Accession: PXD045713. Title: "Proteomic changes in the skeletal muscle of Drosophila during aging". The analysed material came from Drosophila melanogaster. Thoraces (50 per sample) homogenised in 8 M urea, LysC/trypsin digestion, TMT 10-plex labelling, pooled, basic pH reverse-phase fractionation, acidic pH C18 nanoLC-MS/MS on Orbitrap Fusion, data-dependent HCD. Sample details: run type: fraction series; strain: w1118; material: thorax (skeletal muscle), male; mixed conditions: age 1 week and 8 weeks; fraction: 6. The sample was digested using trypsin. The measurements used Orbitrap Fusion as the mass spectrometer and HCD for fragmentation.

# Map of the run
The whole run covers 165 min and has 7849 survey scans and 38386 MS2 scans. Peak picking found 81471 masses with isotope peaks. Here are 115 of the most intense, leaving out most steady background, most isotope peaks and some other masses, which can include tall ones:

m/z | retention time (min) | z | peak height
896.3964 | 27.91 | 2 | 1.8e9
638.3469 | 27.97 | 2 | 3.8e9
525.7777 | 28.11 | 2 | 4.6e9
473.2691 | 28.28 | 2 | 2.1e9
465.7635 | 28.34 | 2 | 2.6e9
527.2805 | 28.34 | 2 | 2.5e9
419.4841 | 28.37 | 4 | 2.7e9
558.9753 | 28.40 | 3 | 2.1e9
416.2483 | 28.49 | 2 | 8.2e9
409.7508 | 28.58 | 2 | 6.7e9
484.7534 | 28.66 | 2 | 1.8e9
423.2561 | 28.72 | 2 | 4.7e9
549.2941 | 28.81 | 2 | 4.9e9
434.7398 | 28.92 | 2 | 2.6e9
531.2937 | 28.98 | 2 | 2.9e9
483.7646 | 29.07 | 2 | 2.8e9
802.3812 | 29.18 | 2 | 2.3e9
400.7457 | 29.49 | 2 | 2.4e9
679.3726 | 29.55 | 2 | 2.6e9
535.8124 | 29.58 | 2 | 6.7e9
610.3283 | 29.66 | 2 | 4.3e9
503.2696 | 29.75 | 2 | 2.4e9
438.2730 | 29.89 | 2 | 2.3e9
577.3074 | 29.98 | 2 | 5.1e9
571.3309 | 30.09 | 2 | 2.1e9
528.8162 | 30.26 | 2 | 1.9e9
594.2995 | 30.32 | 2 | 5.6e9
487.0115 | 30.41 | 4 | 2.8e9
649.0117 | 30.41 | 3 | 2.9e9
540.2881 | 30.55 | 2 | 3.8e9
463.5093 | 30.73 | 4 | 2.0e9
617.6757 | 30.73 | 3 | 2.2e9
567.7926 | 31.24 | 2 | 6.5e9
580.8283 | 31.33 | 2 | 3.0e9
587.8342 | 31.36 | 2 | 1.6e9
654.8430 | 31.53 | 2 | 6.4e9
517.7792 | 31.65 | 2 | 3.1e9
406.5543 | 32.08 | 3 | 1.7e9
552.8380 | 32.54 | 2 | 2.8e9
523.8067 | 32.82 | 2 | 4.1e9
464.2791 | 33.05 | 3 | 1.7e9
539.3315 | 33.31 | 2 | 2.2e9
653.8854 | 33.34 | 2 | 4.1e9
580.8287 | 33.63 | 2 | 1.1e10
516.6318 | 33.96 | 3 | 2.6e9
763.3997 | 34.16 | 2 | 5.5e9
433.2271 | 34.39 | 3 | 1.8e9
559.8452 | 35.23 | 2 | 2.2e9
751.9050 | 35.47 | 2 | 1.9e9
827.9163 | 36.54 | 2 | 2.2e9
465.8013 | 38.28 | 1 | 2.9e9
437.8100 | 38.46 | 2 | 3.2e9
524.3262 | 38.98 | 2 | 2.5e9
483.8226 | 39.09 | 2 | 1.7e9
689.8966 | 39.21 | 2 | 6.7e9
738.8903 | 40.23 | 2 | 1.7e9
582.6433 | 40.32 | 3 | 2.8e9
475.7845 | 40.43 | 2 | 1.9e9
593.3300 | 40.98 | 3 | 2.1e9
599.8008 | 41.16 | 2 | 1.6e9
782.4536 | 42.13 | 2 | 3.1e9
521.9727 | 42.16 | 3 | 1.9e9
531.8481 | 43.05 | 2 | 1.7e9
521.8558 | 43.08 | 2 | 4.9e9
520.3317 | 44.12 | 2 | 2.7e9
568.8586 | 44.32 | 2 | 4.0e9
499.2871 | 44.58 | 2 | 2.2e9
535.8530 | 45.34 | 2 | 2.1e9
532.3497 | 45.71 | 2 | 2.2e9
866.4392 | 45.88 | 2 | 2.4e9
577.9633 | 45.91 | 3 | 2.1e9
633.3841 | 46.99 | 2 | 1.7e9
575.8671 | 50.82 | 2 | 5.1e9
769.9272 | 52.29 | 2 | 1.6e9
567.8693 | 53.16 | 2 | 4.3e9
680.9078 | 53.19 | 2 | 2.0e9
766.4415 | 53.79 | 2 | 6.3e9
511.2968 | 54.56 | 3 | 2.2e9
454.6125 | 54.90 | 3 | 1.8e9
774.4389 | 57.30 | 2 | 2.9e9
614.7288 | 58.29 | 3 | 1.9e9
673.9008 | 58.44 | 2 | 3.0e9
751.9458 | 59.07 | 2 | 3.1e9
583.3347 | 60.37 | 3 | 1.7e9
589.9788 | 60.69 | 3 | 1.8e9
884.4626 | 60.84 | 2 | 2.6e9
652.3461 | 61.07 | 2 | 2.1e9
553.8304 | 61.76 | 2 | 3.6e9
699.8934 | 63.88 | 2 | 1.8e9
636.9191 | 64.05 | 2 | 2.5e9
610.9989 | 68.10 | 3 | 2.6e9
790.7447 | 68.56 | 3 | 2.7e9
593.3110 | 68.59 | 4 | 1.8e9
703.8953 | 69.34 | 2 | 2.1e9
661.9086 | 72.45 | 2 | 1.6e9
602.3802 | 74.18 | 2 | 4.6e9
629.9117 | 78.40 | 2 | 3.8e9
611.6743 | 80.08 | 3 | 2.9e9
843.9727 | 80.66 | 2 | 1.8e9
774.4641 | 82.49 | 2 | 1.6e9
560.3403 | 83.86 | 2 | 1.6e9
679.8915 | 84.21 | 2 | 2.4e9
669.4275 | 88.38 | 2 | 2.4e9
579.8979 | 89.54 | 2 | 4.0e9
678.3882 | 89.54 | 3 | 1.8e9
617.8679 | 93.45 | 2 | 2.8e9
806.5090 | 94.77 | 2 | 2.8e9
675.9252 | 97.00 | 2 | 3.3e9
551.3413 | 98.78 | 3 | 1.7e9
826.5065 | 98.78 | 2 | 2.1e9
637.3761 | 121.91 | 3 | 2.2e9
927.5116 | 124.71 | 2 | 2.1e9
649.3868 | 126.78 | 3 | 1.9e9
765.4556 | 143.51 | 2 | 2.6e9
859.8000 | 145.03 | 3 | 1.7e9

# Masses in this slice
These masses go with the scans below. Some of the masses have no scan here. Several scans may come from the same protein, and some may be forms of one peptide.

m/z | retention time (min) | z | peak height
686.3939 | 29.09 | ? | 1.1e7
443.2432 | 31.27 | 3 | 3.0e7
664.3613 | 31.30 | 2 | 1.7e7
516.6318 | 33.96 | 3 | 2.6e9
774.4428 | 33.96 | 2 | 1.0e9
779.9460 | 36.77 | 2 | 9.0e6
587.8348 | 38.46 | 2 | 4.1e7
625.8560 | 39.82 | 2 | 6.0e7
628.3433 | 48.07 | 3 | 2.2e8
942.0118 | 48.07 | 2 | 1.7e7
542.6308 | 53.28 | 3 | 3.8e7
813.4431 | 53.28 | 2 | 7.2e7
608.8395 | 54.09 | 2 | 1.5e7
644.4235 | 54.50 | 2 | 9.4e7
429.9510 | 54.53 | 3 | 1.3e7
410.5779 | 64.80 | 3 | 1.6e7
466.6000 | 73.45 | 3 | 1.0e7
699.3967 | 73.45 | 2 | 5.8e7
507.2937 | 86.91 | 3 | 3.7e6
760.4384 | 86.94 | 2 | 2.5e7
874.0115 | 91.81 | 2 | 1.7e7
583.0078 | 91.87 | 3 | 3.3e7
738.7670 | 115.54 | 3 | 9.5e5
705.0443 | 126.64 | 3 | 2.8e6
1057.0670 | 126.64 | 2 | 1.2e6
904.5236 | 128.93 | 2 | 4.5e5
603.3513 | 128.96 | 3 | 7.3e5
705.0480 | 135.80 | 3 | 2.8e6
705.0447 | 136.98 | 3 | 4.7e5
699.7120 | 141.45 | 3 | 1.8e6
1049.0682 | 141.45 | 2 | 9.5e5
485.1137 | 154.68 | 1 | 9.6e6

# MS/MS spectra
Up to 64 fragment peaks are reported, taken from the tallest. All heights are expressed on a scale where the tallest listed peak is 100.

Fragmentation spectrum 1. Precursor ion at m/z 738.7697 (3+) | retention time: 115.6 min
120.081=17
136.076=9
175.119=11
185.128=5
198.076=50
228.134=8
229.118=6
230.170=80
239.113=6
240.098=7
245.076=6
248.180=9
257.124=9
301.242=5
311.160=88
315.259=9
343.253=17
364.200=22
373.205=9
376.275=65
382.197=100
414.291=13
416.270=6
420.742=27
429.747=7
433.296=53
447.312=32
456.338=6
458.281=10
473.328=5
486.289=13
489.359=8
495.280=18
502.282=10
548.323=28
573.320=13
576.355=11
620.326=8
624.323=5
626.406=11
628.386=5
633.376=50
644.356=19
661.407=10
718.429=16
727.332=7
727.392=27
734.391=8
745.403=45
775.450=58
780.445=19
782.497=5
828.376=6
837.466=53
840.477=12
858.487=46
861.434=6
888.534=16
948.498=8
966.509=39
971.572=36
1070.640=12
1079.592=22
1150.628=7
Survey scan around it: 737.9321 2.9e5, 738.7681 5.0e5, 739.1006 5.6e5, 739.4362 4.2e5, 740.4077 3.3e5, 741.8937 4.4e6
Interpretation: [TMT6plex]-NSAAATLLVQQLGGLDGK[TMT6plex]
Confidence: confident
Annotation: 230.170: cleaved tag; 376.275: y1; 775.450: y6; 433.296: y2; 858.487: b7; 745.403: b6; 971.572: b8; 548.323: y3; 727.392: b6-H2O; 644.356: b5; 888.534: y7; 718.429: y5; 573.320: b4; 1070.640: b9; 840.477: b7-H2O; 661.407: y4; 502.282: b3; 228.134: internal-LGG; 416.270: y2-NH3

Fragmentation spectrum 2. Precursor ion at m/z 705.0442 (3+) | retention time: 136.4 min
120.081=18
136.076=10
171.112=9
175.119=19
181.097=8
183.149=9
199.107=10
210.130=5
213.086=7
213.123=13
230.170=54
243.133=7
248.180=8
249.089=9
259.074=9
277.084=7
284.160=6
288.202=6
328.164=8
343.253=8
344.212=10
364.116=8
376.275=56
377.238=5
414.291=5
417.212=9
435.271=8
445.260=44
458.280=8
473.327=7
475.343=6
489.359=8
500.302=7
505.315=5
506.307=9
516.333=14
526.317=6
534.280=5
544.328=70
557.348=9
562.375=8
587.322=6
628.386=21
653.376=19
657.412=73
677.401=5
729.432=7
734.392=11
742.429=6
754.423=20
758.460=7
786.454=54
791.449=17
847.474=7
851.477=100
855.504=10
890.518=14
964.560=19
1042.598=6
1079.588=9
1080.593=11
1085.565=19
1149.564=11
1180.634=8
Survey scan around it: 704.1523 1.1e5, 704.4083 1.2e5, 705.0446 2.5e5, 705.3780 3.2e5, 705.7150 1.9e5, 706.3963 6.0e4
Interpretation: [TMT6plex]-NTVLEM[Oxidation]TDLPTFAFLR
Confidence: confident
Annotation: 851.477: y7; 657.412: b4; 544.328: b3; 230.170: cleaved tag; 786.454: b5; 445.260: b2; 754.423: y6; 653.376: y5; 175.119: y1; 964.560: y8; 1085.565: b8-CH4SO; 120.081: F immonium; 516.333: a3; 1149.564: b8; 1080.593: y9 M+1; 199.107: internal-PT; 344.212: b1; 506.307: y4; 249.089: internal-M[Oxidation]T; 1079.588: y9; 417.212: internal-PTFA; 171.112: internal-PT-CO; 259.074: internal-EM[Oxidation]-H2O; 435.271: y3; 1180.634: y10; 364.116: internal-M[Oxidation]TD; 181.097: internal-PT-H2O; 277.084: internal-EM[Oxidation]; 758.460: a5; 243.133: internal-LE; 288.202: y2; 526.317: b3-H2O

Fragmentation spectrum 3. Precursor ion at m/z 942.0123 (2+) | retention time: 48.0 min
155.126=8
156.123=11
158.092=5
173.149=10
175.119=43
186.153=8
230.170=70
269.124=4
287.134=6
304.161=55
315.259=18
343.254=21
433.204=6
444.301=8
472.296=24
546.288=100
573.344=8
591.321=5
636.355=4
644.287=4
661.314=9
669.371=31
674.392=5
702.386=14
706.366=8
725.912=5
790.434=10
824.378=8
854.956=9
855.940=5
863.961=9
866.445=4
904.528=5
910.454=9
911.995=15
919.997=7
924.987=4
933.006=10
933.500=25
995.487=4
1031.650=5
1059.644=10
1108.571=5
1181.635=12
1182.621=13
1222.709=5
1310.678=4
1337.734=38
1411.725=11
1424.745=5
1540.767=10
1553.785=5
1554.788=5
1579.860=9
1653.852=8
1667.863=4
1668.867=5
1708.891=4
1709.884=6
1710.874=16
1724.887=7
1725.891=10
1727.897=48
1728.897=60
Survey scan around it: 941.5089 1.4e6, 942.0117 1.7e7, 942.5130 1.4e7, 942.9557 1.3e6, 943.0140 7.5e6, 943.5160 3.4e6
Interpretation: [TMT6plex]-LETEK[TMT6plex]YDLEER
Confidence: confident
Annotation: 546.288: y4; 230.170: cleaved tag; 304.161: y2; 175.119: y1; 1337.734: b7; 669.371: b7²⁺; 933.500: precursor-NH3²⁺; 472.296: b2; 343.254: b1; 315.259: a1; 702.386: b4; 1181.635: y7; 1411.725: y9; 1540.767: y10; 1059.644: b5; 790.434: b9²⁺; 933.006: precursor-H2O²⁺; 854.956: b10²⁺; 1579.860: b9; 661.314: y5; 706.366: y9²⁺; 444.301: a2; 824.378: y6; 573.344: b3; 433.204: y3; 287.134: y2-NH3; 1709.884: b10 M+1; 591.321: y7²⁺; 674.392: a4; 158.092: y1-NH3; 725.912: b8²⁺; 1222.709: b6; 1031.650: a5; 644.287: y5-NH3; 1310.678: y8; 636.355: internal-K[TMT6plex]YD; 1708.891: b10

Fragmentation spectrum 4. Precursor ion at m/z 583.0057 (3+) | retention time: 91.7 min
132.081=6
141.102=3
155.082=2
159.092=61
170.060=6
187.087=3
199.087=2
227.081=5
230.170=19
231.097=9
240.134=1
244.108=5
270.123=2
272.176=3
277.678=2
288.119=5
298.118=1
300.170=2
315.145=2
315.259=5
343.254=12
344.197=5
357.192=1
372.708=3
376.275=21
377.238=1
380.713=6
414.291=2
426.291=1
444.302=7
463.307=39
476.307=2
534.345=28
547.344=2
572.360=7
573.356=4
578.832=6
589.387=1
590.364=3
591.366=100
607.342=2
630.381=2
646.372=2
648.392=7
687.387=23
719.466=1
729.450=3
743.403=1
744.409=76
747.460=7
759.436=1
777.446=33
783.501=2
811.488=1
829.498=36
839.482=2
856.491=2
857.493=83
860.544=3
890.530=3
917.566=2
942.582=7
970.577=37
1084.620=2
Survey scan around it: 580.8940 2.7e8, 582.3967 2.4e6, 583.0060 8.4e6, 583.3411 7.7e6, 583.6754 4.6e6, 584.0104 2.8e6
Interpretation: [TMT6plex]-ITQDGLLWGASK[TMT6plex]
Confidence: probable
Annotation: 591.366: y4; 857.493: b6; 744.409: b5; 159.092: W immonium; 463.307: y2; 970.577: b7; 829.498: a6; 777.446: y5; 534.345: y3; 687.387: b4; 376.275: y1; 230.170: cleaved tag; 343.254: b1; 444.302: b2; 942.582: a7; 572.360: b3; 380.713: y5-NH3²⁺; 244.108: internal-WG; 315.259: a1; 573.356: y4-H2O; 890.530: y6; 272.176: internal-LW-CO; 300.170: internal-LW; 839.482: b6-H2O; 315.145: internal-WGA; 759.436: y5-H2O; 426.291: b2-H2O; 357.192: internal-LWG

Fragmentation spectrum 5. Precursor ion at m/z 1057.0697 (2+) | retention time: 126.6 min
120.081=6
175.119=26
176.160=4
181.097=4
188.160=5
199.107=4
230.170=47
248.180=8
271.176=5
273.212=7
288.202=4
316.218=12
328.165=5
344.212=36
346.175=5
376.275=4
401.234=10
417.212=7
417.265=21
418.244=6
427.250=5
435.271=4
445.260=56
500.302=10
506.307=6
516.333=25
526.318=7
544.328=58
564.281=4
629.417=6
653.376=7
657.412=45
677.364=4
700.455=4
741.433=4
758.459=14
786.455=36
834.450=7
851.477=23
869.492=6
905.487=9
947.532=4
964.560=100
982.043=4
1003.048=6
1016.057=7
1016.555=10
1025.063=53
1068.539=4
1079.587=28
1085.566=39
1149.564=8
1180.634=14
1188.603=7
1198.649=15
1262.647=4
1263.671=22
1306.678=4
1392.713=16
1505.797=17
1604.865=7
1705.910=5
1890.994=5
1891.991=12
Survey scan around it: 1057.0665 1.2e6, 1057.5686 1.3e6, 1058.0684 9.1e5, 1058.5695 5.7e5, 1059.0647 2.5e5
Same neutral mass as scan 2, at another charge, but 10 min earlier. Recurring here: that scan's y2, y3, y4, y5, y7, y8, y9 and y10.
Interpretation: [TMT6plex]-NTVLEM[Oxidation]TDLPTFAFLR
Confidence: probable
Annotation: 964.560: y8; 544.328: b3; 445.260: b2; 1025.063: precursor-CH4SO²⁺; 230.170: cleaved tag; 657.412: b4; 1085.566: b8-CH4SO; 344.212: b1; 786.455: b5; 1079.587: y9; 175.119: y1; 516.333: a3; 851.477: y7; 1263.671: y11-CH4SO; 417.265: a2; 1505.797: y13-CH4SO; 1392.713: y12-CH4SO; 1198.649: b9-CH4SO; 758.459: a5; 1180.634: y10; 316.218: a1; 1149.564: b8; 653.376: y5; 417.212: internal-PTFA; 526.318: b3-H2O; 1604.865: y14-CH4SO; 834.450: y7-NH3; 869.492: b6-CH4SO; 629.417: a4; 506.307: y4; 418.244: y3-NH3; 120.081: F immonium; 1705.910: y15-CH4SO; 346.175: internal-PTF; 427.250: b2-H2O; 328.165: internal-PTF-H2O; 271.176: y2-NH3; 199.107: internal-PT; 435.271: y3; 1262.647: b9; 564.281: internal-PTFAF; 181.097: internal-PT-H2O; 947.532: y8-NH3; 288.202: y2; 677.364: internal-PTFAFL

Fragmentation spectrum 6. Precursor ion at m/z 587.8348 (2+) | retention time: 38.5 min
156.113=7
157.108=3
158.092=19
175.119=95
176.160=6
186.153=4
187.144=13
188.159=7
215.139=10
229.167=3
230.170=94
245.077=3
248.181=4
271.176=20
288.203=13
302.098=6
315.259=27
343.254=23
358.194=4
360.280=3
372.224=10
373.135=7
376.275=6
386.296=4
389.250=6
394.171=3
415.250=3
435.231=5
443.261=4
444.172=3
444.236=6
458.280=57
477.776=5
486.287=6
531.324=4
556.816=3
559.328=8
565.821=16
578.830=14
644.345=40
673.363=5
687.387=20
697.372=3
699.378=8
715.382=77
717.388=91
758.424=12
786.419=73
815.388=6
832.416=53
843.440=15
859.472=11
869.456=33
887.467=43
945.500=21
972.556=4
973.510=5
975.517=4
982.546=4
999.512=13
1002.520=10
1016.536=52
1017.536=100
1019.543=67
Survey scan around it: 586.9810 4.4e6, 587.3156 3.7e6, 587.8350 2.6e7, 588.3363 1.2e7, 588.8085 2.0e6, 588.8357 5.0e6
Interpretation: [TMT6plex]-IDEGAATLR
Confidence: confident
Annotation: 175.119: y1; 230.170: cleaved tag; 717.388: y7; 715.382: b5; 786.419: b6; 458.280: b2; 832.416: y8; 887.467: b7; 644.345: b4; 869.456: b7-H2O; 315.259: a1; 343.254: b1; 271.176: y2-NH3; 687.387: a5; 158.092: y1-NH3; 578.830: precursor-H2O²⁺; 187.144: internal-TL-CO; 288.203: y2; 758.424: a6; 859.472: a7; 372.224: y3-NH3; 215.139: internal-TL; 699.378: y7-H2O; 559.328: a3; 373.135: internal-DEGA; 302.098: internal-DEG; 389.250: y3; 815.388: y8-NH3; 531.324: y5; 443.261: y4-NH3; 982.546: b8-H2O; 157.108: y1-H2O; 245.077: internal-DE; 697.372: b5-H2O

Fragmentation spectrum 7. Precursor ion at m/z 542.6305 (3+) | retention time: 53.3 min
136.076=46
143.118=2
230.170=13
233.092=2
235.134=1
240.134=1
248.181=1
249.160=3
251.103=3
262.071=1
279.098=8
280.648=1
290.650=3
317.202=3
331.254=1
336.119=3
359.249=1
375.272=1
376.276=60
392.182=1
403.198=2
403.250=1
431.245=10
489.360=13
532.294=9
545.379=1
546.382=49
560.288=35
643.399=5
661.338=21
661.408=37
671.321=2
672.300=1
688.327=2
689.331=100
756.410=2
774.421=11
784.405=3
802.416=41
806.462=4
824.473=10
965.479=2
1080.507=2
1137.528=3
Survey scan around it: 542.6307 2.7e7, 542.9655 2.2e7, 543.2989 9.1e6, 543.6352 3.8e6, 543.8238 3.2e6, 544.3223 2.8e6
Interpretation: [TMT6plex]-SNEELYDGLK[TMT6plex]
Confidence: confident
Annotation: 689.331: b4; 376.276: y1; 546.382: y3; 136.076: Y immonium; 802.416: b5; 661.408: y4; 560.288: b3; 661.338: a4; 230.170: cleaved tag; 489.360: y2; 774.421: a5; 824.473: y5; 431.245: b2; 532.294: a3; 279.098: internal-YD; 643.399: y4-H2O; 806.462: y5-H2O; 317.202: b1; 336.119: internal-YDG; 251.103: internal-YD-CO; 1137.528: b8; 784.405: b5-H2O; 671.321: b4-H2O; 1080.507: b7; 965.479: b6; 403.250: a2; 359.249: y1-NH3; 392.182: internal-LYD; 672.300: b4-NH3

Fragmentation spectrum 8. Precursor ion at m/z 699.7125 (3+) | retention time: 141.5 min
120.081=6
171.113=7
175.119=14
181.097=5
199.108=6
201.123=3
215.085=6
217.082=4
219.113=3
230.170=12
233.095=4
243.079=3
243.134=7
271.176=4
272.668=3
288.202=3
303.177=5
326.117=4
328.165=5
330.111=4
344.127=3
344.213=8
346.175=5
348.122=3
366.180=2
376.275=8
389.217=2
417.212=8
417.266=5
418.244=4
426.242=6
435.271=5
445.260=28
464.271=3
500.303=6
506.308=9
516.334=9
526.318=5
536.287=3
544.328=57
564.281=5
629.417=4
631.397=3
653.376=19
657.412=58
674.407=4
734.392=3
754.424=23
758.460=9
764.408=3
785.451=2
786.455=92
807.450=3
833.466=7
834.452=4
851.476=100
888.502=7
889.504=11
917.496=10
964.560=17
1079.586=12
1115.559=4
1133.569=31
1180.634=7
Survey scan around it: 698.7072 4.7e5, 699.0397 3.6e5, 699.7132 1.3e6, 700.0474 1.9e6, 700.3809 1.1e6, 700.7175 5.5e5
Compared with scan 2, this peptide measures about 16.00 Da lighter. Recurring here: scan 2's y3, y4, y5, y6, y7, y8, y9 and y10. Shifted by that mass: scan 2's b8 to 1133.569.
Interpretation: [TMT6plex]-NTVLEMTDLPTFAFLR
Confidence: confident
Annotation: 851.476: y7; 786.455: b5; 657.412: b4; 544.328: b3; 1133.569: b8; 445.260: b2; 754.424: y6; 653.376: y5; 964.560: y8; 175.119: y1; 230.170: cleaved tag; 1079.586: y9; 889.504: a6; 917.496: b6; 516.334: a3; 758.460: a5; 506.308: y4; 417.212: internal-PTFA; 344.213: b1; 1180.634: y10; 243.134: internal-LE; 171.113: internal-PT-CO; 833.466: y7-H2O; 426.242: y7²⁺; 120.081: F immonium; 199.108: internal-PT; 215.085: internal-MT-H2O; 328.165: internal-PTF-H2O; 435.271: y3; 181.097: internal-PT-H2O; 346.175: internal-PTF; 564.281: internal-PTFAF; 526.318: b3-H2O; 417.266: a2; 1115.559: b8-H2O; 330.111: internal-MTD-H2O; 233.095: internal-MT; 271.176: y2-NH3; 834.452: y7-NH3; 629.417: a4; 418.244: y3-NH3; 217.082: internal-TD; 288.202: y2; 348.122: internal-MTD; 219.113: internal-FA; 201.123: internal-TV; 366.180: internal-FAF

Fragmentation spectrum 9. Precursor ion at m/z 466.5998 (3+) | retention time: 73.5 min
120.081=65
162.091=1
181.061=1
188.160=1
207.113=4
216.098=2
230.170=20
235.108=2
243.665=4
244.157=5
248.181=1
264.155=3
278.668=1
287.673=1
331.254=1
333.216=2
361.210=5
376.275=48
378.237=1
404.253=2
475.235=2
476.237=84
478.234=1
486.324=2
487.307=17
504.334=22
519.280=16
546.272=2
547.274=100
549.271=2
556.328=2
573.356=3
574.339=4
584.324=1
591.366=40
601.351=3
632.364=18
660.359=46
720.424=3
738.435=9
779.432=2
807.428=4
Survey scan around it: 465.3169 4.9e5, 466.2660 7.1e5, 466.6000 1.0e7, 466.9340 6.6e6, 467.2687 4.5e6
Interpretation: [TMT6plex]-MDAIFSQK[TMT6plex]
Confidence: confident
Annotation: 547.274: b3; 476.237: b2; 120.081: F immonium; 376.275: y1; 660.359: b4; 591.366: y3; 504.334: y2; 230.170: cleaved tag; 632.364: a4; 487.307: y2-NH3; 519.280: a3; 738.435: y4; 361.210: b1; 244.157: y2-NH3²⁺; 807.428: b5; 574.339: y3-NH3; 207.113: internal-FS-CO; 573.356: y3-H2O; 720.424: y4-H2O; 333.216: a1; 216.098: internal-SQ; 486.324: y2-H2O; 779.432: a5; 235.108: internal-FS; 287.673: y3-NH3²⁺

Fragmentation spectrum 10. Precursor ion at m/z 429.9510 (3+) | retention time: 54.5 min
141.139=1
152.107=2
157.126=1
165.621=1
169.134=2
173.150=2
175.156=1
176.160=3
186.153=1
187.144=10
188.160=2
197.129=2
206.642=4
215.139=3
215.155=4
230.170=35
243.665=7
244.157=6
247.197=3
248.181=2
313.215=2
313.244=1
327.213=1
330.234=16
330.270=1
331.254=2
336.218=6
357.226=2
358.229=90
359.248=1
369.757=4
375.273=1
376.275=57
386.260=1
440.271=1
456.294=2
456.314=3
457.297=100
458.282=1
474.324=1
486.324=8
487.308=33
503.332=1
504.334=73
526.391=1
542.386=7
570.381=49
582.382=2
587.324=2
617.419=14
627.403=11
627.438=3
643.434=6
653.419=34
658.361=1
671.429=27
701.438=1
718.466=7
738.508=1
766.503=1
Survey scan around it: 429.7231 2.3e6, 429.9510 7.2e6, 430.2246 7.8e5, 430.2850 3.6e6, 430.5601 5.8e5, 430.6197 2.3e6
Interpretation: [TMT6plex]-QVLTIQK[TMT6plex]
Confidence: confident
Annotation: 457.297: b2; 358.229: b1; 504.334: y2; 376.275: y1; 570.381: b3; 230.170: cleaved tag; 653.419: b4-H2O; 487.308: y2-NH3; 671.429: b4; 330.234: a1; 617.419: y3; 187.144: internal-LT-CO; 486.324: y2-H2O; 718.466: y4; 542.386: a3; 244.157: y2-NH3²⁺; 643.434: a4; 215.139: internal-LT; 197.129: internal-LT-H2O; 359.248: y1-NH3; 440.271: b2-NH3; 766.503: b5-H2O; 701.438: y4-NH3

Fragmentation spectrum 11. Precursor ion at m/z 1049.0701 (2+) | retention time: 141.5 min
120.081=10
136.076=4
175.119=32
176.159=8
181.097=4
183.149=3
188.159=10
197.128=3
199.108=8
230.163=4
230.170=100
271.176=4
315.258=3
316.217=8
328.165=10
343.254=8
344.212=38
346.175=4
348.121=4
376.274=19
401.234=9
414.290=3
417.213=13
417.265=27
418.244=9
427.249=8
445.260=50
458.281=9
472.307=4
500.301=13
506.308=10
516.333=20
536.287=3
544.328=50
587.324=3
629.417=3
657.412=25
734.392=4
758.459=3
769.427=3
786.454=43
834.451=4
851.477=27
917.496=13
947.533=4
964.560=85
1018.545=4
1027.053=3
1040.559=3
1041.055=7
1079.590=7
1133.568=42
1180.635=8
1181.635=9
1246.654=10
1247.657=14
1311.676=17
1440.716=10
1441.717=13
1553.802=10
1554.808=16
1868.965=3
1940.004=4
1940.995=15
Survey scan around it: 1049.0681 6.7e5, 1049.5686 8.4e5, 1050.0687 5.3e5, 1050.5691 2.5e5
Same neutral mass as scan 8, at another charge and at about the same time. The peaks in common include scan 8's b6, b8, y1, y4, y7, y8, y9 and y10.
Interpretation: [TMT6plex]-NTVLEMTDLPTFAFLR
Confidence: confident
Annotation: 230.170: cleaved tag; 964.560: y8; 544.328: b3; 445.260: b2; 786.454: b5; 1133.568: b8; 344.212: b1; 175.119: y1; 417.265: a2; 851.477: y7; 657.412: b4; 516.333: a3; 1311.676: y11; 1554.808: y13 M+1; 1247.657: b9 M+1; 417.213: internal-PTFA; 1441.717: y12 M+1; 917.496: b6; 1246.654: b9; 328.165: internal-PTF-H2O; 120.081: F immonium; 1440.716: y12; 1553.802: y13; 506.308: y4; 1181.635: y10 M+1; 418.244: y3-NH3; 316.217: a1; 1180.635: y10; 427.249: b2-H2O; 199.108: internal-PT; 1079.590: y9; 1041.055: precursor-NH3²⁺ M+1; 346.175: internal-PTF; 834.451: y7-NH3; 181.097: internal-PT-H2O; 271.176: y2-NH3; 1018.545: b7; 947.533: y8-NH3; 348.121: internal-MTD; 1040.559: precursor-NH3²⁺; 758.459: a5; 629.417: a4; 769.427: b5-NH3

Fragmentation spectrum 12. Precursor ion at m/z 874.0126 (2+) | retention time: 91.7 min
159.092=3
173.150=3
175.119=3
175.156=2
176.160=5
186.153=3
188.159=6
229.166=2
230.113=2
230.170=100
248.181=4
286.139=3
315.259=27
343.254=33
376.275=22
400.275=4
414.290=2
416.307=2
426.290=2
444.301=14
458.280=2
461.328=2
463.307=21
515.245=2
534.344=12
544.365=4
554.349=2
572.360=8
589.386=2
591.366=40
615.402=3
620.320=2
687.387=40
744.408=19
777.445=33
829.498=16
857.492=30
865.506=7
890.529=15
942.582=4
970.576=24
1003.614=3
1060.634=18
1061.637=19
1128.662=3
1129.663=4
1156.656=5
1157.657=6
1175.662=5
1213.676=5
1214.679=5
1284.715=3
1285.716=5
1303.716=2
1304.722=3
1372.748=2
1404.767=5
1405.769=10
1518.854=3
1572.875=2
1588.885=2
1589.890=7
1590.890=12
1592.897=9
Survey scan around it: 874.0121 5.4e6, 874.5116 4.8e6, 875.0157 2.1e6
The same neutral mass as scan 4, in a different charge state and at about the same time. The peaks in common include scan 4's b6, b7, y1, y2, y3, y4, y5 and y6.
Interpretation: [TMT6plex]-ITQDGLLWGASK[TMT6plex]
Confidence: confident
Annotation: 230.170: cleaved tag; 591.366: y4; 687.387: b4; 343.254: b1; 777.445: y5; 857.492: b6; 315.259: a1; 970.576: b7; 376.275: y1; 463.307: y2; 744.408: b5; 1061.637: y8 M+1; 1060.634: y8; 829.498: a6; 890.529: y6; 444.301: b2; 534.344: y3; 572.360: b3; 1157.657: y9-H2O; 1404.767: y11; 1175.662: y9; 1156.656: b8; 1214.679: b9 M+1; 1285.716: y10-H2O; 1213.676: b9; 544.365: a3; 942.582: a7; 1304.722: y10 M+1; 1284.715: b10; 286.139: internal-DGL; 1003.614: y7; 159.092: W immonium; 1128.662: a8; 1303.716: y10; 230.113: internal-TQ; 426.290: b2-H2O; 554.349: b3-H2O; 416.307: a2

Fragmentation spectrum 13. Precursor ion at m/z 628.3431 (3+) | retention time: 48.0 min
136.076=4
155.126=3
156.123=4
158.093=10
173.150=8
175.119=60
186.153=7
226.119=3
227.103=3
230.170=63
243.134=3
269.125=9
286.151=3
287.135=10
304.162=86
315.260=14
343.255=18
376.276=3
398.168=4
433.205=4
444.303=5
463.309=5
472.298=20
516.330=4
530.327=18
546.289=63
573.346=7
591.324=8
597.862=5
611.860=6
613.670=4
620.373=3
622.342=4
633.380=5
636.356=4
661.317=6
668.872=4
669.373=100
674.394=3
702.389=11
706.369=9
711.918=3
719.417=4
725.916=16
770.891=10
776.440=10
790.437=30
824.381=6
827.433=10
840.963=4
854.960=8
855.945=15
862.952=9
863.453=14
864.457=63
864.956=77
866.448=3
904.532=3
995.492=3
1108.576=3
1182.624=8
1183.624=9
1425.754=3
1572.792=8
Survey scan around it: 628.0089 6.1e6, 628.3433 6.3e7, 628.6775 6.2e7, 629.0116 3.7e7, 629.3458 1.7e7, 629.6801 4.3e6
The same neutral mass as scan 3, in a different charge state and at about the same time. Recurring here: scan 3's y1, y2, y3, y4, y5, y6, y7²⁺ and y9²⁺.
Interpretation: [TMT6plex]-LETEK[TMT6plex]YDLEER
Confidence: confident
Annotation: 669.373: b7²⁺; 304.162: y2; 546.289: y4; 230.170: cleaved tag; 175.119: y1; 790.437: b9²⁺; 472.298: b2; 343.255: b1; 530.327: b5²⁺; 725.916: b8²⁺; 315.260: a1; 702.389: b4; 158.093: y1-NH3; 770.891: y10²⁺; 287.135: y2-NH3; 706.369: y9²⁺; 854.960: b10²⁺; 591.324: y7²⁺; 573.346: b3; 611.860: b6²⁺; 824.381: y6; 661.317: y5; 444.303: a2; 136.076: Y immonium; 636.356: internal-K[TMT6plex]YD; 433.205: y3; 622.342: precursor-H2O³⁺; 286.151: y2-H2O; 243.134: internal-LE; 674.394: a4

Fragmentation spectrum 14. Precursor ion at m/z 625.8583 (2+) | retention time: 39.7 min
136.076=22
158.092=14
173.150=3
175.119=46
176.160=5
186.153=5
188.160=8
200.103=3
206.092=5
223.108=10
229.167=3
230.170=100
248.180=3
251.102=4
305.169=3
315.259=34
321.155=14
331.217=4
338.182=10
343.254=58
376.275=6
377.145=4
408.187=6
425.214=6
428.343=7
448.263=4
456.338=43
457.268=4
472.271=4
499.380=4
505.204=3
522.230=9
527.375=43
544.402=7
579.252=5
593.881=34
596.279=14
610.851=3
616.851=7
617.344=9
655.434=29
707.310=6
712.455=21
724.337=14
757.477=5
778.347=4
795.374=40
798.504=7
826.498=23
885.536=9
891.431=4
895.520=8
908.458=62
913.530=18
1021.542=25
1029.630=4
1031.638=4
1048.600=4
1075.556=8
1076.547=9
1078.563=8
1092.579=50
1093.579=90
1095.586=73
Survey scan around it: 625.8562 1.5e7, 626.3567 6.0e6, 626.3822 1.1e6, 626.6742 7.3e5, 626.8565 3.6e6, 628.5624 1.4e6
Interpretation: [TMT6plex]-LLAQGNSYR
Confidence: confident
Annotation: 230.170: cleaved tag; 908.458: y8; 343.254: b1; 175.119: y1; 456.338: b2; 527.375: b3; 795.374: y7; 315.259: a1; 655.434: b4; 826.498: b6; 136.076: Y immonium; 712.455: b5; 913.530: b7; 724.337: y6; 321.155: y2-NH3; 158.092: y1-NH3; 596.279: y5; 223.108: internal-SY-CO; 338.182: y2; 522.230: y4-NH3; 885.536: a7; 617.344: precursor-NH3²⁺; 895.520: b7-H2O; 428.343: a2; 798.504: a6; 616.851: precursor-H2O²⁺; 408.187: y3-NH3; 425.214: y3; 707.310: y6-NH3; 579.252: y5-NH3; 251.102: internal-SY; 778.347: y7-NH3; 891.431: y8-NH3; 499.380: a3; 200.103: internal-AQ

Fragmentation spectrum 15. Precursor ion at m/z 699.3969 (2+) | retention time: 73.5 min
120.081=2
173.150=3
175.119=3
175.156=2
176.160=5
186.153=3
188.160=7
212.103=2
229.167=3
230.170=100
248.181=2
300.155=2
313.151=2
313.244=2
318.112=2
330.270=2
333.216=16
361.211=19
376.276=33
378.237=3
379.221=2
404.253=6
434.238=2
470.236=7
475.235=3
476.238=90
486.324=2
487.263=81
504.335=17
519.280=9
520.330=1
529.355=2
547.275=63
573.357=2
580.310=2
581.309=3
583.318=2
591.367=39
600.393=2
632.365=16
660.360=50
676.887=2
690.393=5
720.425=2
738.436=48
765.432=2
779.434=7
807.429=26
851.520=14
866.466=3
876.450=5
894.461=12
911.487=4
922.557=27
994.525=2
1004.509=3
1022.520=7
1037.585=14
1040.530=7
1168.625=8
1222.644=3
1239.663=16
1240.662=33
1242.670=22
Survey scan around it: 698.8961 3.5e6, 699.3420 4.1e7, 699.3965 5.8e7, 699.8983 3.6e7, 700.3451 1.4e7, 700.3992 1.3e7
Same neutral mass as scan 9, at another charge and at about the same time. The peaks in common include that scan's b2, b3, b4, b5, y1, y2, y3 and y4.
Interpretation: [TMT6plex]-MDAIFSQK[TMT6plex]
Confidence: confident
Annotation: 230.170: cleaved tag; 476.238: b2; 547.275: b3; 660.360: b4; 738.436: y4; 591.367: y3; 376.276: y1; 922.557: y6; 807.429: b5; 361.211: b1; 504.335: y2; 632.365: a4; 333.216: a1; 1037.585: y7; 851.520: y5; 894.461: b6; 519.280: a3; 1022.520: b7; 779.434: a5; 690.393: precursor-H2O²⁺; 876.450: b6-H2O; 1004.509: b7-H2O; 866.466: a6; 994.525: a7; 300.155: internal-DAI; 573.357: y3-H2O; 720.425: y4-H2O; 120.081: F immonium; 486.324: y2-H2O

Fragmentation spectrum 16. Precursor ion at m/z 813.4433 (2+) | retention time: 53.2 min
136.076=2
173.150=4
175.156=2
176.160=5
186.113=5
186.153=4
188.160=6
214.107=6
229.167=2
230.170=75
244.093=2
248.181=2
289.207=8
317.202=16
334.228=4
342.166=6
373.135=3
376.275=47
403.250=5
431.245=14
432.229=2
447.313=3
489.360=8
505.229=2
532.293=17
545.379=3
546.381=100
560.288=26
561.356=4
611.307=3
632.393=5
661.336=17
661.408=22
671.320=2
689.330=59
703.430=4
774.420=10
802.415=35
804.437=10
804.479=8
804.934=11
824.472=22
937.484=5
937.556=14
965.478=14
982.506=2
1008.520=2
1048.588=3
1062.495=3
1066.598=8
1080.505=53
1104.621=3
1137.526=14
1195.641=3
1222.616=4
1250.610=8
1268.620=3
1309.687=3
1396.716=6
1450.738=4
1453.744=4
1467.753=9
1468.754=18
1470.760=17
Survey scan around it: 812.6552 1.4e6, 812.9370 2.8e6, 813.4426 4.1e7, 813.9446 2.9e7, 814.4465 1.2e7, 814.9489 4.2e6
Same neutral mass as scan 7, in a different charge state and at about the same time. Recurring here: that scan's b6, b7, b8, y1, y2, y3, y4 and y5.
Interpretation: [TMT6plex]-SNEELYDGLK[TMT6plex]
Confidence: confident
Annotation: 546.381: y3; 230.170: cleaved tag; 689.330: b4; 1080.505: b7; 376.275: y1; 802.415: b5; 560.288: b3; 824.472: y5; 661.408: y4; 661.336: a4; 532.293: a3; 317.202: b1; 965.478: b6; 1137.526: b8; 431.245: b2; 937.556: y6; 804.934: precursor-NH3²⁺; 774.420: a5; 804.437: precursor-H2O²⁺; 289.207: a1; 489.360: y2; 1066.598: y7; 1250.610: b9; 937.484: a6; 403.250: a2; 1222.616: a9; 1062.495: b7-H2O; 1309.687: y9; 1195.641: y8; 373.135: internal-NEE; 1048.588: y7-H2O; 244.093: internal-NE; 136.076: Y immonium; 671.320: b4-H2O

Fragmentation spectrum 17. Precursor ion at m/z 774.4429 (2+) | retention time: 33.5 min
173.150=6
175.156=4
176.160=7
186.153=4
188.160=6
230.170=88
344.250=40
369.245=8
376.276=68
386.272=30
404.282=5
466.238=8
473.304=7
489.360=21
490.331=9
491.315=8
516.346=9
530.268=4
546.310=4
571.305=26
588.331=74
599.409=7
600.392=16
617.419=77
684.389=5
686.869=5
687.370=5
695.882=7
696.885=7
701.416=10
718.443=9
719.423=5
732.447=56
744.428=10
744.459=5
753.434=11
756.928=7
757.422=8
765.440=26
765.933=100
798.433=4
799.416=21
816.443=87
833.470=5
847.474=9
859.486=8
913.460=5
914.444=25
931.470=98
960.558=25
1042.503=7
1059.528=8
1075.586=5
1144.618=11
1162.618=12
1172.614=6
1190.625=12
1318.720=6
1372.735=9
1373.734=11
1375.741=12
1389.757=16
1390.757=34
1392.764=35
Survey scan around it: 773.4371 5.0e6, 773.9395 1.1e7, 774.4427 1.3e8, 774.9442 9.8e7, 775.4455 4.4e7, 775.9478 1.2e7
Interpretation: [TMT6plex]-RSDLDDQLK[TMT6plex]
Confidence: confident
Annotation: 765.933: precursor-NH3²⁺; 931.470: b6; 230.170: cleaved tag; 816.443: b5; 617.419: y3; 588.331: b3; 376.276: y1; 732.447: y4; 386.272: b1; 571.305: b3-NH3; 765.440: precursor-H2O²⁺; 960.558: y6; 914.444: b6-NH3; 489.360: y2; 799.416: b5-NH3; 600.392: y3-NH3; 1162.618: y8; 1144.618: a8; 701.416: b4; 847.474: y5; 466.238: b6²⁺; 1059.528: b7; 473.304: b2; 1042.503: b7-NH3; 599.409: y3-H2O; 1172.614: b8; 913.460: b6-H2O; 1075.586: y7; 684.389: b4-NH3; 530.268: b7²⁺; 798.433: b5-H2O

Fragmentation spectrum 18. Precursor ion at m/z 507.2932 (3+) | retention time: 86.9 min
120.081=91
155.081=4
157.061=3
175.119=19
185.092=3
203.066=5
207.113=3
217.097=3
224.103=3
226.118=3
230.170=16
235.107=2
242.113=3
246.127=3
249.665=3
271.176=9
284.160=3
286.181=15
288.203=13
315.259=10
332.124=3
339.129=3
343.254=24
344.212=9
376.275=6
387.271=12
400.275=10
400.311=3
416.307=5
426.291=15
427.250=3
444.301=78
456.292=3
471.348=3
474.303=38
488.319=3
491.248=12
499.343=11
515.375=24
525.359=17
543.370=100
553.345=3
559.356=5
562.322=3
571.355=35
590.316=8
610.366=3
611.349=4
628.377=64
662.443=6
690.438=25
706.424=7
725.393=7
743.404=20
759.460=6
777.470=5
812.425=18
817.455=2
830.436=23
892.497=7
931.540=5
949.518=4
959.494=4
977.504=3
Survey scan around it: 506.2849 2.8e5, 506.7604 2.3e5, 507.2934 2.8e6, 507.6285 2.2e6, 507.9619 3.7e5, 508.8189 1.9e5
Interpretation: [TMT6plex]-ITVFSDGPSVIR
Confidence: confident
Annotation: 543.370: b3; 120.081: F immonium; 444.301: b2; 628.377: y6; 474.303: y4; 571.355: y5; 690.438: b4; 343.254: b1; 515.375: a3; 830.436: y8; 743.404: y7; 175.119: y1; 812.425: y8-H2O; 525.359: b3-H2O; 230.170: cleaved tag; 426.291: b2-H2O; 286.181: y5²⁺; 288.203: y2; 387.271: y3; 315.259: a1; 271.176: y2-NH3; 725.393: y7-H2O; 892.497: b6; 662.443: a4; 759.460: b5-H2O; 203.066: internal-SD; 777.470: b5; 416.307: a2; 611.349: y6-NH3; 949.518: b7; 959.494: y9-H2O; 155.081: internal-GP; 284.160: internal-PSV; 207.113: internal-FS-CO; 224.103: internal-GPS-H2O; 610.366: y6-H2O; 217.097: internal-FS-H2O; 185.092: internal-PS; 242.113: internal-GPS; 553.345: y5-H2O; 977.504: y9; 456.292: y4-H2O; 235.107: internal-FS

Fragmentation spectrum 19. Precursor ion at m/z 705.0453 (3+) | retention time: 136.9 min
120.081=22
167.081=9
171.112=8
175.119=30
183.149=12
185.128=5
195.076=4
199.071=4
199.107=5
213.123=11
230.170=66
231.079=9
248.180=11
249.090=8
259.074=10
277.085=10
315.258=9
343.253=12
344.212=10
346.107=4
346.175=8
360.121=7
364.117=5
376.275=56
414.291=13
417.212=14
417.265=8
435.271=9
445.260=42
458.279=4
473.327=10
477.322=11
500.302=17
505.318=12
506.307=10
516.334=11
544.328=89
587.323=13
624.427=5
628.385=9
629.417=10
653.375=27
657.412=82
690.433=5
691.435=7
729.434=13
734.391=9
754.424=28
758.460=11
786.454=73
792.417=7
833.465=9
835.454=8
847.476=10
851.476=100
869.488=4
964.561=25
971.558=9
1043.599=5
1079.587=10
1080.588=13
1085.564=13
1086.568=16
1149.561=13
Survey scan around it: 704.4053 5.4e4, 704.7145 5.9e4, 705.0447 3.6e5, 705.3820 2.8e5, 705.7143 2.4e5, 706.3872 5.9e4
Same precursor as scan 2. The peaks in common include that scan's y1, y3, y4, y5, y6, y7, y8 and y9.
Interpretation: [TMT6plex]-NTVLEM[Oxidation]TDLPTFAFLR
Confidence: confident
Annotation: 851.476: y7; 544.328: b3; 657.412: b4; 786.454: b5; 230.170: cleaved tag; 445.260: b2; 175.119: y1; 754.424: y6; 653.375: y5; 964.561: y8; 120.081: F immonium; 1086.568: b8-CH4SO M+1; 417.212: internal-PTFA; 1149.561: b8; 1080.588: y9 M+1; 1085.564: b8-CH4SO; 516.334: a3; 758.460: a5; 629.417: a4; 344.212: b1; 277.085: internal-EM[Oxidation]; 506.307: y4; 1079.587: y9; 259.074: internal-EM[Oxidation]-H2O; 833.465: y7-H2O; 435.271: y3; 231.079: internal-M[Oxidation]T-H2O; 171.112: internal-PT-CO; 417.265: a2; 249.090: internal-M[Oxidation]T; 346.175: internal-PTF; 364.117: internal-M[Oxidation]TD; 199.107: internal-PT; 869.488: b6-CH4SO; 346.107: internal-M[Oxidation]TD-H2O

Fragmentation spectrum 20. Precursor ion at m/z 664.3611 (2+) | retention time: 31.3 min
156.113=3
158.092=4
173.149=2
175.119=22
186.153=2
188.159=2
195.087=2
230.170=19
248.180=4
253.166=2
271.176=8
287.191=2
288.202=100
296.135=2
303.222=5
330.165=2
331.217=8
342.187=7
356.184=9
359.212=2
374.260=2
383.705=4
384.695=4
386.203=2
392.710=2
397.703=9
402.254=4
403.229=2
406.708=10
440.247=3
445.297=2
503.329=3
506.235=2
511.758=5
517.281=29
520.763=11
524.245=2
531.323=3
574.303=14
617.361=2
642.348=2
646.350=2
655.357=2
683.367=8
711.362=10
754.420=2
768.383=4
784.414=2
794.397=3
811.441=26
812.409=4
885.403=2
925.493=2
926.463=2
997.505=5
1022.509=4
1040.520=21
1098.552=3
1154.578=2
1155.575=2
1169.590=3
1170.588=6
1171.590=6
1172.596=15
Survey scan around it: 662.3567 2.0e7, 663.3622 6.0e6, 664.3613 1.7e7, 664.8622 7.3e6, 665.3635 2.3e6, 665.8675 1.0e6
Interpretation: [TMT6plex]-TADGHTIDLR
Confidence: confident
Annotation: 288.202: y2; 517.281: b3; 811.441: y7; 175.119: y1; 1040.520: b8; 230.170: cleaved tag; 574.303: b4; 520.763: b8²⁺; 406.708: b6²⁺; 711.362: b5; 356.184: b5²⁺; 397.703: b6-H2O²⁺; 683.367: a5; 331.217: b1; 271.176: y2-NH3; 511.758: b8-H2O²⁺; 303.222: a1; 997.505: y9; 812.409: b6; 402.254: b2; 158.092: y1-NH3; 1022.509: b8-H2O; 794.397: b6-H2O; 926.463: y8; 296.135: internal-GHT; 403.229: y3; 195.087: internal-GH; 655.357: precursor-H2O²⁺; 925.493: b7; 784.414: a6; 386.203: y3-NH3; 754.420: y6; 617.361: y5; 374.260: a2; 330.165: internal-TID

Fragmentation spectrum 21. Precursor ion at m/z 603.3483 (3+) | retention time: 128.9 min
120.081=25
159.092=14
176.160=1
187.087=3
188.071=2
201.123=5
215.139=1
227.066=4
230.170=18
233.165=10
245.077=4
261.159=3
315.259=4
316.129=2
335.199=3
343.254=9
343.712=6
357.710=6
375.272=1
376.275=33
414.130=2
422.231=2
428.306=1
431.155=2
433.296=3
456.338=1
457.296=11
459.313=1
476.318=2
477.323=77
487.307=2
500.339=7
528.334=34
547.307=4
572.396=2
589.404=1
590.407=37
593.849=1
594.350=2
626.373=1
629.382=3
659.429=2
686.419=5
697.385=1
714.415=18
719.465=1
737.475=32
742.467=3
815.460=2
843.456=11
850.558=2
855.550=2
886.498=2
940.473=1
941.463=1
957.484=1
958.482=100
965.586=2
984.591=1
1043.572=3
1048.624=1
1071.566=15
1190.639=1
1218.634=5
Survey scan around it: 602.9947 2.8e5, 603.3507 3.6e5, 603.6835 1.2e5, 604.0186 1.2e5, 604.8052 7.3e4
Interpretation: [TMT6plex]-INAWEDIFITK[TMT6plex]
Confidence: confident
Annotation: 958.482: b6; 477.323: y2; 590.407: y3; 528.334: b3; 376.275: y1; 737.475: y4; 120.081: F immonium; 714.415: b4; 230.170: cleaved tag; 1071.566: b7; 159.092: W immonium; 457.296: b2; 843.456: b5; 233.165: internal-IF-CO; 343.254: b1; 500.339: a3; 686.419: a4; 1218.634: b8; 227.066: internal-ED-H2O; 315.259: a1; 245.077: internal-ED; 261.159: internal-IF; 1043.572: a7; 431.155: internal-WED; 965.586: y6; 316.129: internal-WE; 572.396: y3-H2O; 850.558: y5; 815.460: a5; 459.313: y2-H2O; 215.139: internal-IT; 697.385: b4-NH3; 719.465: y4-H2O; 940.473: b6-H2O; 1190.639: a8; 941.463: b6-NH3

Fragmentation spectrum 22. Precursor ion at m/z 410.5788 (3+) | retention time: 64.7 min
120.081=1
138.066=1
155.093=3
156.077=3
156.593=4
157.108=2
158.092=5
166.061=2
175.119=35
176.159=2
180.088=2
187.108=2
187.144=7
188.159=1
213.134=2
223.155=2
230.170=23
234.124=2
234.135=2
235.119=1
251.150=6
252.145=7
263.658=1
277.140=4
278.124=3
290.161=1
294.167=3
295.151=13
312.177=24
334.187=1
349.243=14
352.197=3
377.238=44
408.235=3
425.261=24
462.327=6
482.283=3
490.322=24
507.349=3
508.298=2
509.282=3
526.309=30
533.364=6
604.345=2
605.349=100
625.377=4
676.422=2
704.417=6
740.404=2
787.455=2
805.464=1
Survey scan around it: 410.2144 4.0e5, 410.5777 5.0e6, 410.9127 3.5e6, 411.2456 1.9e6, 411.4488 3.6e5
Interpretation: [TMT6plex]-FLDVTLHR
Confidence: confident
Annotation: 605.349: b3; 377.238: b1; 175.119: y1; 526.309: y4; 490.322: b2; 312.177: y2; 425.261: y3; 230.170: cleaved tag; 349.243: a1; 295.151: y2-NH3; 251.150: internal-LH; 704.417: b4; 462.327: a2; 158.092: y1-NH3; 156.593: y2²⁺; 625.377: y5; 408.235: y3-NH3; 294.167: y2-H2O; 352.197: internal-TLH; 509.282: y4-NH3; 676.422: a4; 787.455: b5-H2O; 508.298: y4-H2O; 213.134: y3²⁺; 157.108: y1-H2O; 223.155: internal-LH-CO; 740.404: y6; 120.081: F immonium; 805.464: b5; 334.187: internal-TLH-H2O; 263.658: y4²⁺

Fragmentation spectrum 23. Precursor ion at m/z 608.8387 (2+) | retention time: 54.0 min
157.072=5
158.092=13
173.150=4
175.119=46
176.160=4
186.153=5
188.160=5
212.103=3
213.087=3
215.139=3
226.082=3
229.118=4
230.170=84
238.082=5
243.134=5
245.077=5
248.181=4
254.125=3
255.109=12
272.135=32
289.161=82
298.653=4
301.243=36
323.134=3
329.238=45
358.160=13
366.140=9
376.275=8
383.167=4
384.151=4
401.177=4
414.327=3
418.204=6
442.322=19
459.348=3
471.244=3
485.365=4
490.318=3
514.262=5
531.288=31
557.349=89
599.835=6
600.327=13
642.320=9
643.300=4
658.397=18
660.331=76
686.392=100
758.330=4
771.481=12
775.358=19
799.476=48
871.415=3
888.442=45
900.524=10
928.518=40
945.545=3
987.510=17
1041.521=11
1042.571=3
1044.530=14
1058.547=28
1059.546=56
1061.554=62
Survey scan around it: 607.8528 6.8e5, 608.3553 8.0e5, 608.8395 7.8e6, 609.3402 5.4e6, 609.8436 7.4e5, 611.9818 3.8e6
Interpretation: [TMT6plex]-VLDELENR
Confidence: confident
Annotation: 686.392: b4; 557.349: b3; 230.170: cleaved tag; 289.161: y2; 660.331: y5; 799.476: b5; 175.119: y1; 888.442: y7; 329.238: b1; 928.518: b6; 301.243: a1; 272.135: y2-NH3; 531.288: y4; 775.358: y6; 442.322: b2; 658.397: a4; 600.327: precursor-NH3²⁺; 158.092: y1-NH3; 358.160: internal-LDE; 771.481: a5; 900.524: a6; 642.320: y5-H2O; 599.835: precursor-H2O²⁺; 418.204: y3; 245.077: internal-DE; 243.134: internal-EL; 514.262: y4-NH3; 758.330: y6-NH3; 401.177: y3-NH3; 229.118: internal-LD; 643.300: y5-NH3; 871.415: y7-NH3; 471.244: internal-LDEL; 1042.571: b7; 414.327: a2; 215.139: internal-EL-CO

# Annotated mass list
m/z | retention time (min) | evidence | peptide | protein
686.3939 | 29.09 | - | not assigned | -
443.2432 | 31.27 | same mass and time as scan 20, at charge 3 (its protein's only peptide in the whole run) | [TMT6plex]-TADGHTIDLR | Lsp1beta (rests on one peptide)
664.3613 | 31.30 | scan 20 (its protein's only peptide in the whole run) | [TMT6plex]-TADGHTIDLR | Lsp1beta (rests on one peptide)
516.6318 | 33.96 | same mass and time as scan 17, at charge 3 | [TMT6plex]-RSDLDDQLK[TMT6plex] | up
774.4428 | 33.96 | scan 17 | [TMT6plex]-RSDLDDQLK[TMT6plex] | up
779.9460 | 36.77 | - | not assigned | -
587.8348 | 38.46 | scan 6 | [TMT6plex]-IDEGAATLR | GlnRS
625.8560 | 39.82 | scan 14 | [TMT6plex]-LLAQGNSYR | sls (or a close relative)
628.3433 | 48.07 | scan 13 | [TMT6plex]-LETEK[TMT6plex]YDLEER | up
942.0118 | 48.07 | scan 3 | [TMT6plex]-LETEK[TMT6plex]YDLEER | up
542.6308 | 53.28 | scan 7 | [TMT6plex]-SNEELYDGLK[TMT6plex] | Gclm
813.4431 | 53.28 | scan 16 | [TMT6plex]-SNEELYDGLK[TMT6plex] | Gclm
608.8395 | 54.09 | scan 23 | [TMT6plex]-VLDELENR | a variant or close relative of sls
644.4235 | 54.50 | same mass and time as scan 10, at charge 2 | [TMT6plex]-QVLTIQK[TMT6plex] | sls (or a close relative)
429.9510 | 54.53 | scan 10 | [TMT6plex]-QVLTIQK[TMT6plex] | sls (or a close relative)
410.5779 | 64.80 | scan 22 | [TMT6plex]-FLDVTLHR | Ctps
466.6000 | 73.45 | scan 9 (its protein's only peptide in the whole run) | [TMT6plex]-MDAIFSQK[TMT6plex] | RH54067p (Q8SXE7) (rests on one peptide)
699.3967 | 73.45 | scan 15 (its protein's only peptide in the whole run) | [TMT6plex]-MDAIFSQK[TMT6plex] | RH54067p (Q8SXE7) (rests on one peptide)
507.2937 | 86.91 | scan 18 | [TMT6plex]-ITVFSDGPSVIR | Ctps
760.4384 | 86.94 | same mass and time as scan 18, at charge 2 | [TMT6plex]-ITVFSDGPSVIR | Ctps
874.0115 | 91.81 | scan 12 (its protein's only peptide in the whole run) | [TMT6plex]-ITQDGLLWGASK[TMT6plex] | eEF1delta (rests on one peptide)
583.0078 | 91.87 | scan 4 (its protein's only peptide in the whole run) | [TMT6plex]-ITQDGLLWGASK[TMT6plex] | eEF1delta (rests on one peptide)
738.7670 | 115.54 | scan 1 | [TMT6plex]-NSAAATLLVQQLGGLDGK[TMT6plex] | LD42916p (Q9VLP5)
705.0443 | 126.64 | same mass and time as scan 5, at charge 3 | [TMT6plex]-NTVLEM[Oxidation]TDLPTFAFLR | Ugt49B1
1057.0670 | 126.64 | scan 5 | [TMT6plex]-NTVLEM[Oxidation]TDLPTFAFLR | Ugt49B1
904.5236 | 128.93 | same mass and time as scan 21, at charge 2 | [TMT6plex]-INAWEDIFITK[TMT6plex] | LD42916p (Q9VLP5)
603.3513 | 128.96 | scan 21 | [TMT6plex]-INAWEDIFITK[TMT6plex] | LD42916p (Q9VLP5)
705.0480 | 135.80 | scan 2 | [TMT6plex]-NTVLEM[Oxidation]TDLPTFAFLR | Ugt49B1
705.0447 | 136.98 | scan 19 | [TMT6plex]-NTVLEM[Oxidation]TDLPTFAFLR | Ugt49B1
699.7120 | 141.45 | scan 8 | [TMT6plex]-NTVLEMTDLPTFAFLR | Ugt49B1
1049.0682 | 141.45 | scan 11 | [TMT6plex]-NTVLEMTDLPTFAFLR | Ugt49B1
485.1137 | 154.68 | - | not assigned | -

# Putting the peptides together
- Scans 1 and 21: 2 peptides of LD42916p (Dmel\CG7806, Q9VLP5). These scans cover residues 483-493 and 1352-1369 of its 1487 residues.
- Scans 3, 13 and 17: 2 peptides of Troponin T, skeletal muscle (up, P19351). These scans cover residues 46-54 and 211-221 of its 397 residues.
- Scans 10, 14 and 23: 3 peptides of Isoform B of Titin (sls, Q9I7U4-3) or of its close relatives.
- Scans 18 and 22: 2 peptides of CTP synthase (Ctps, Q9VUL1). These scans cover residues 77-84 and 454-465 of its 627 residues.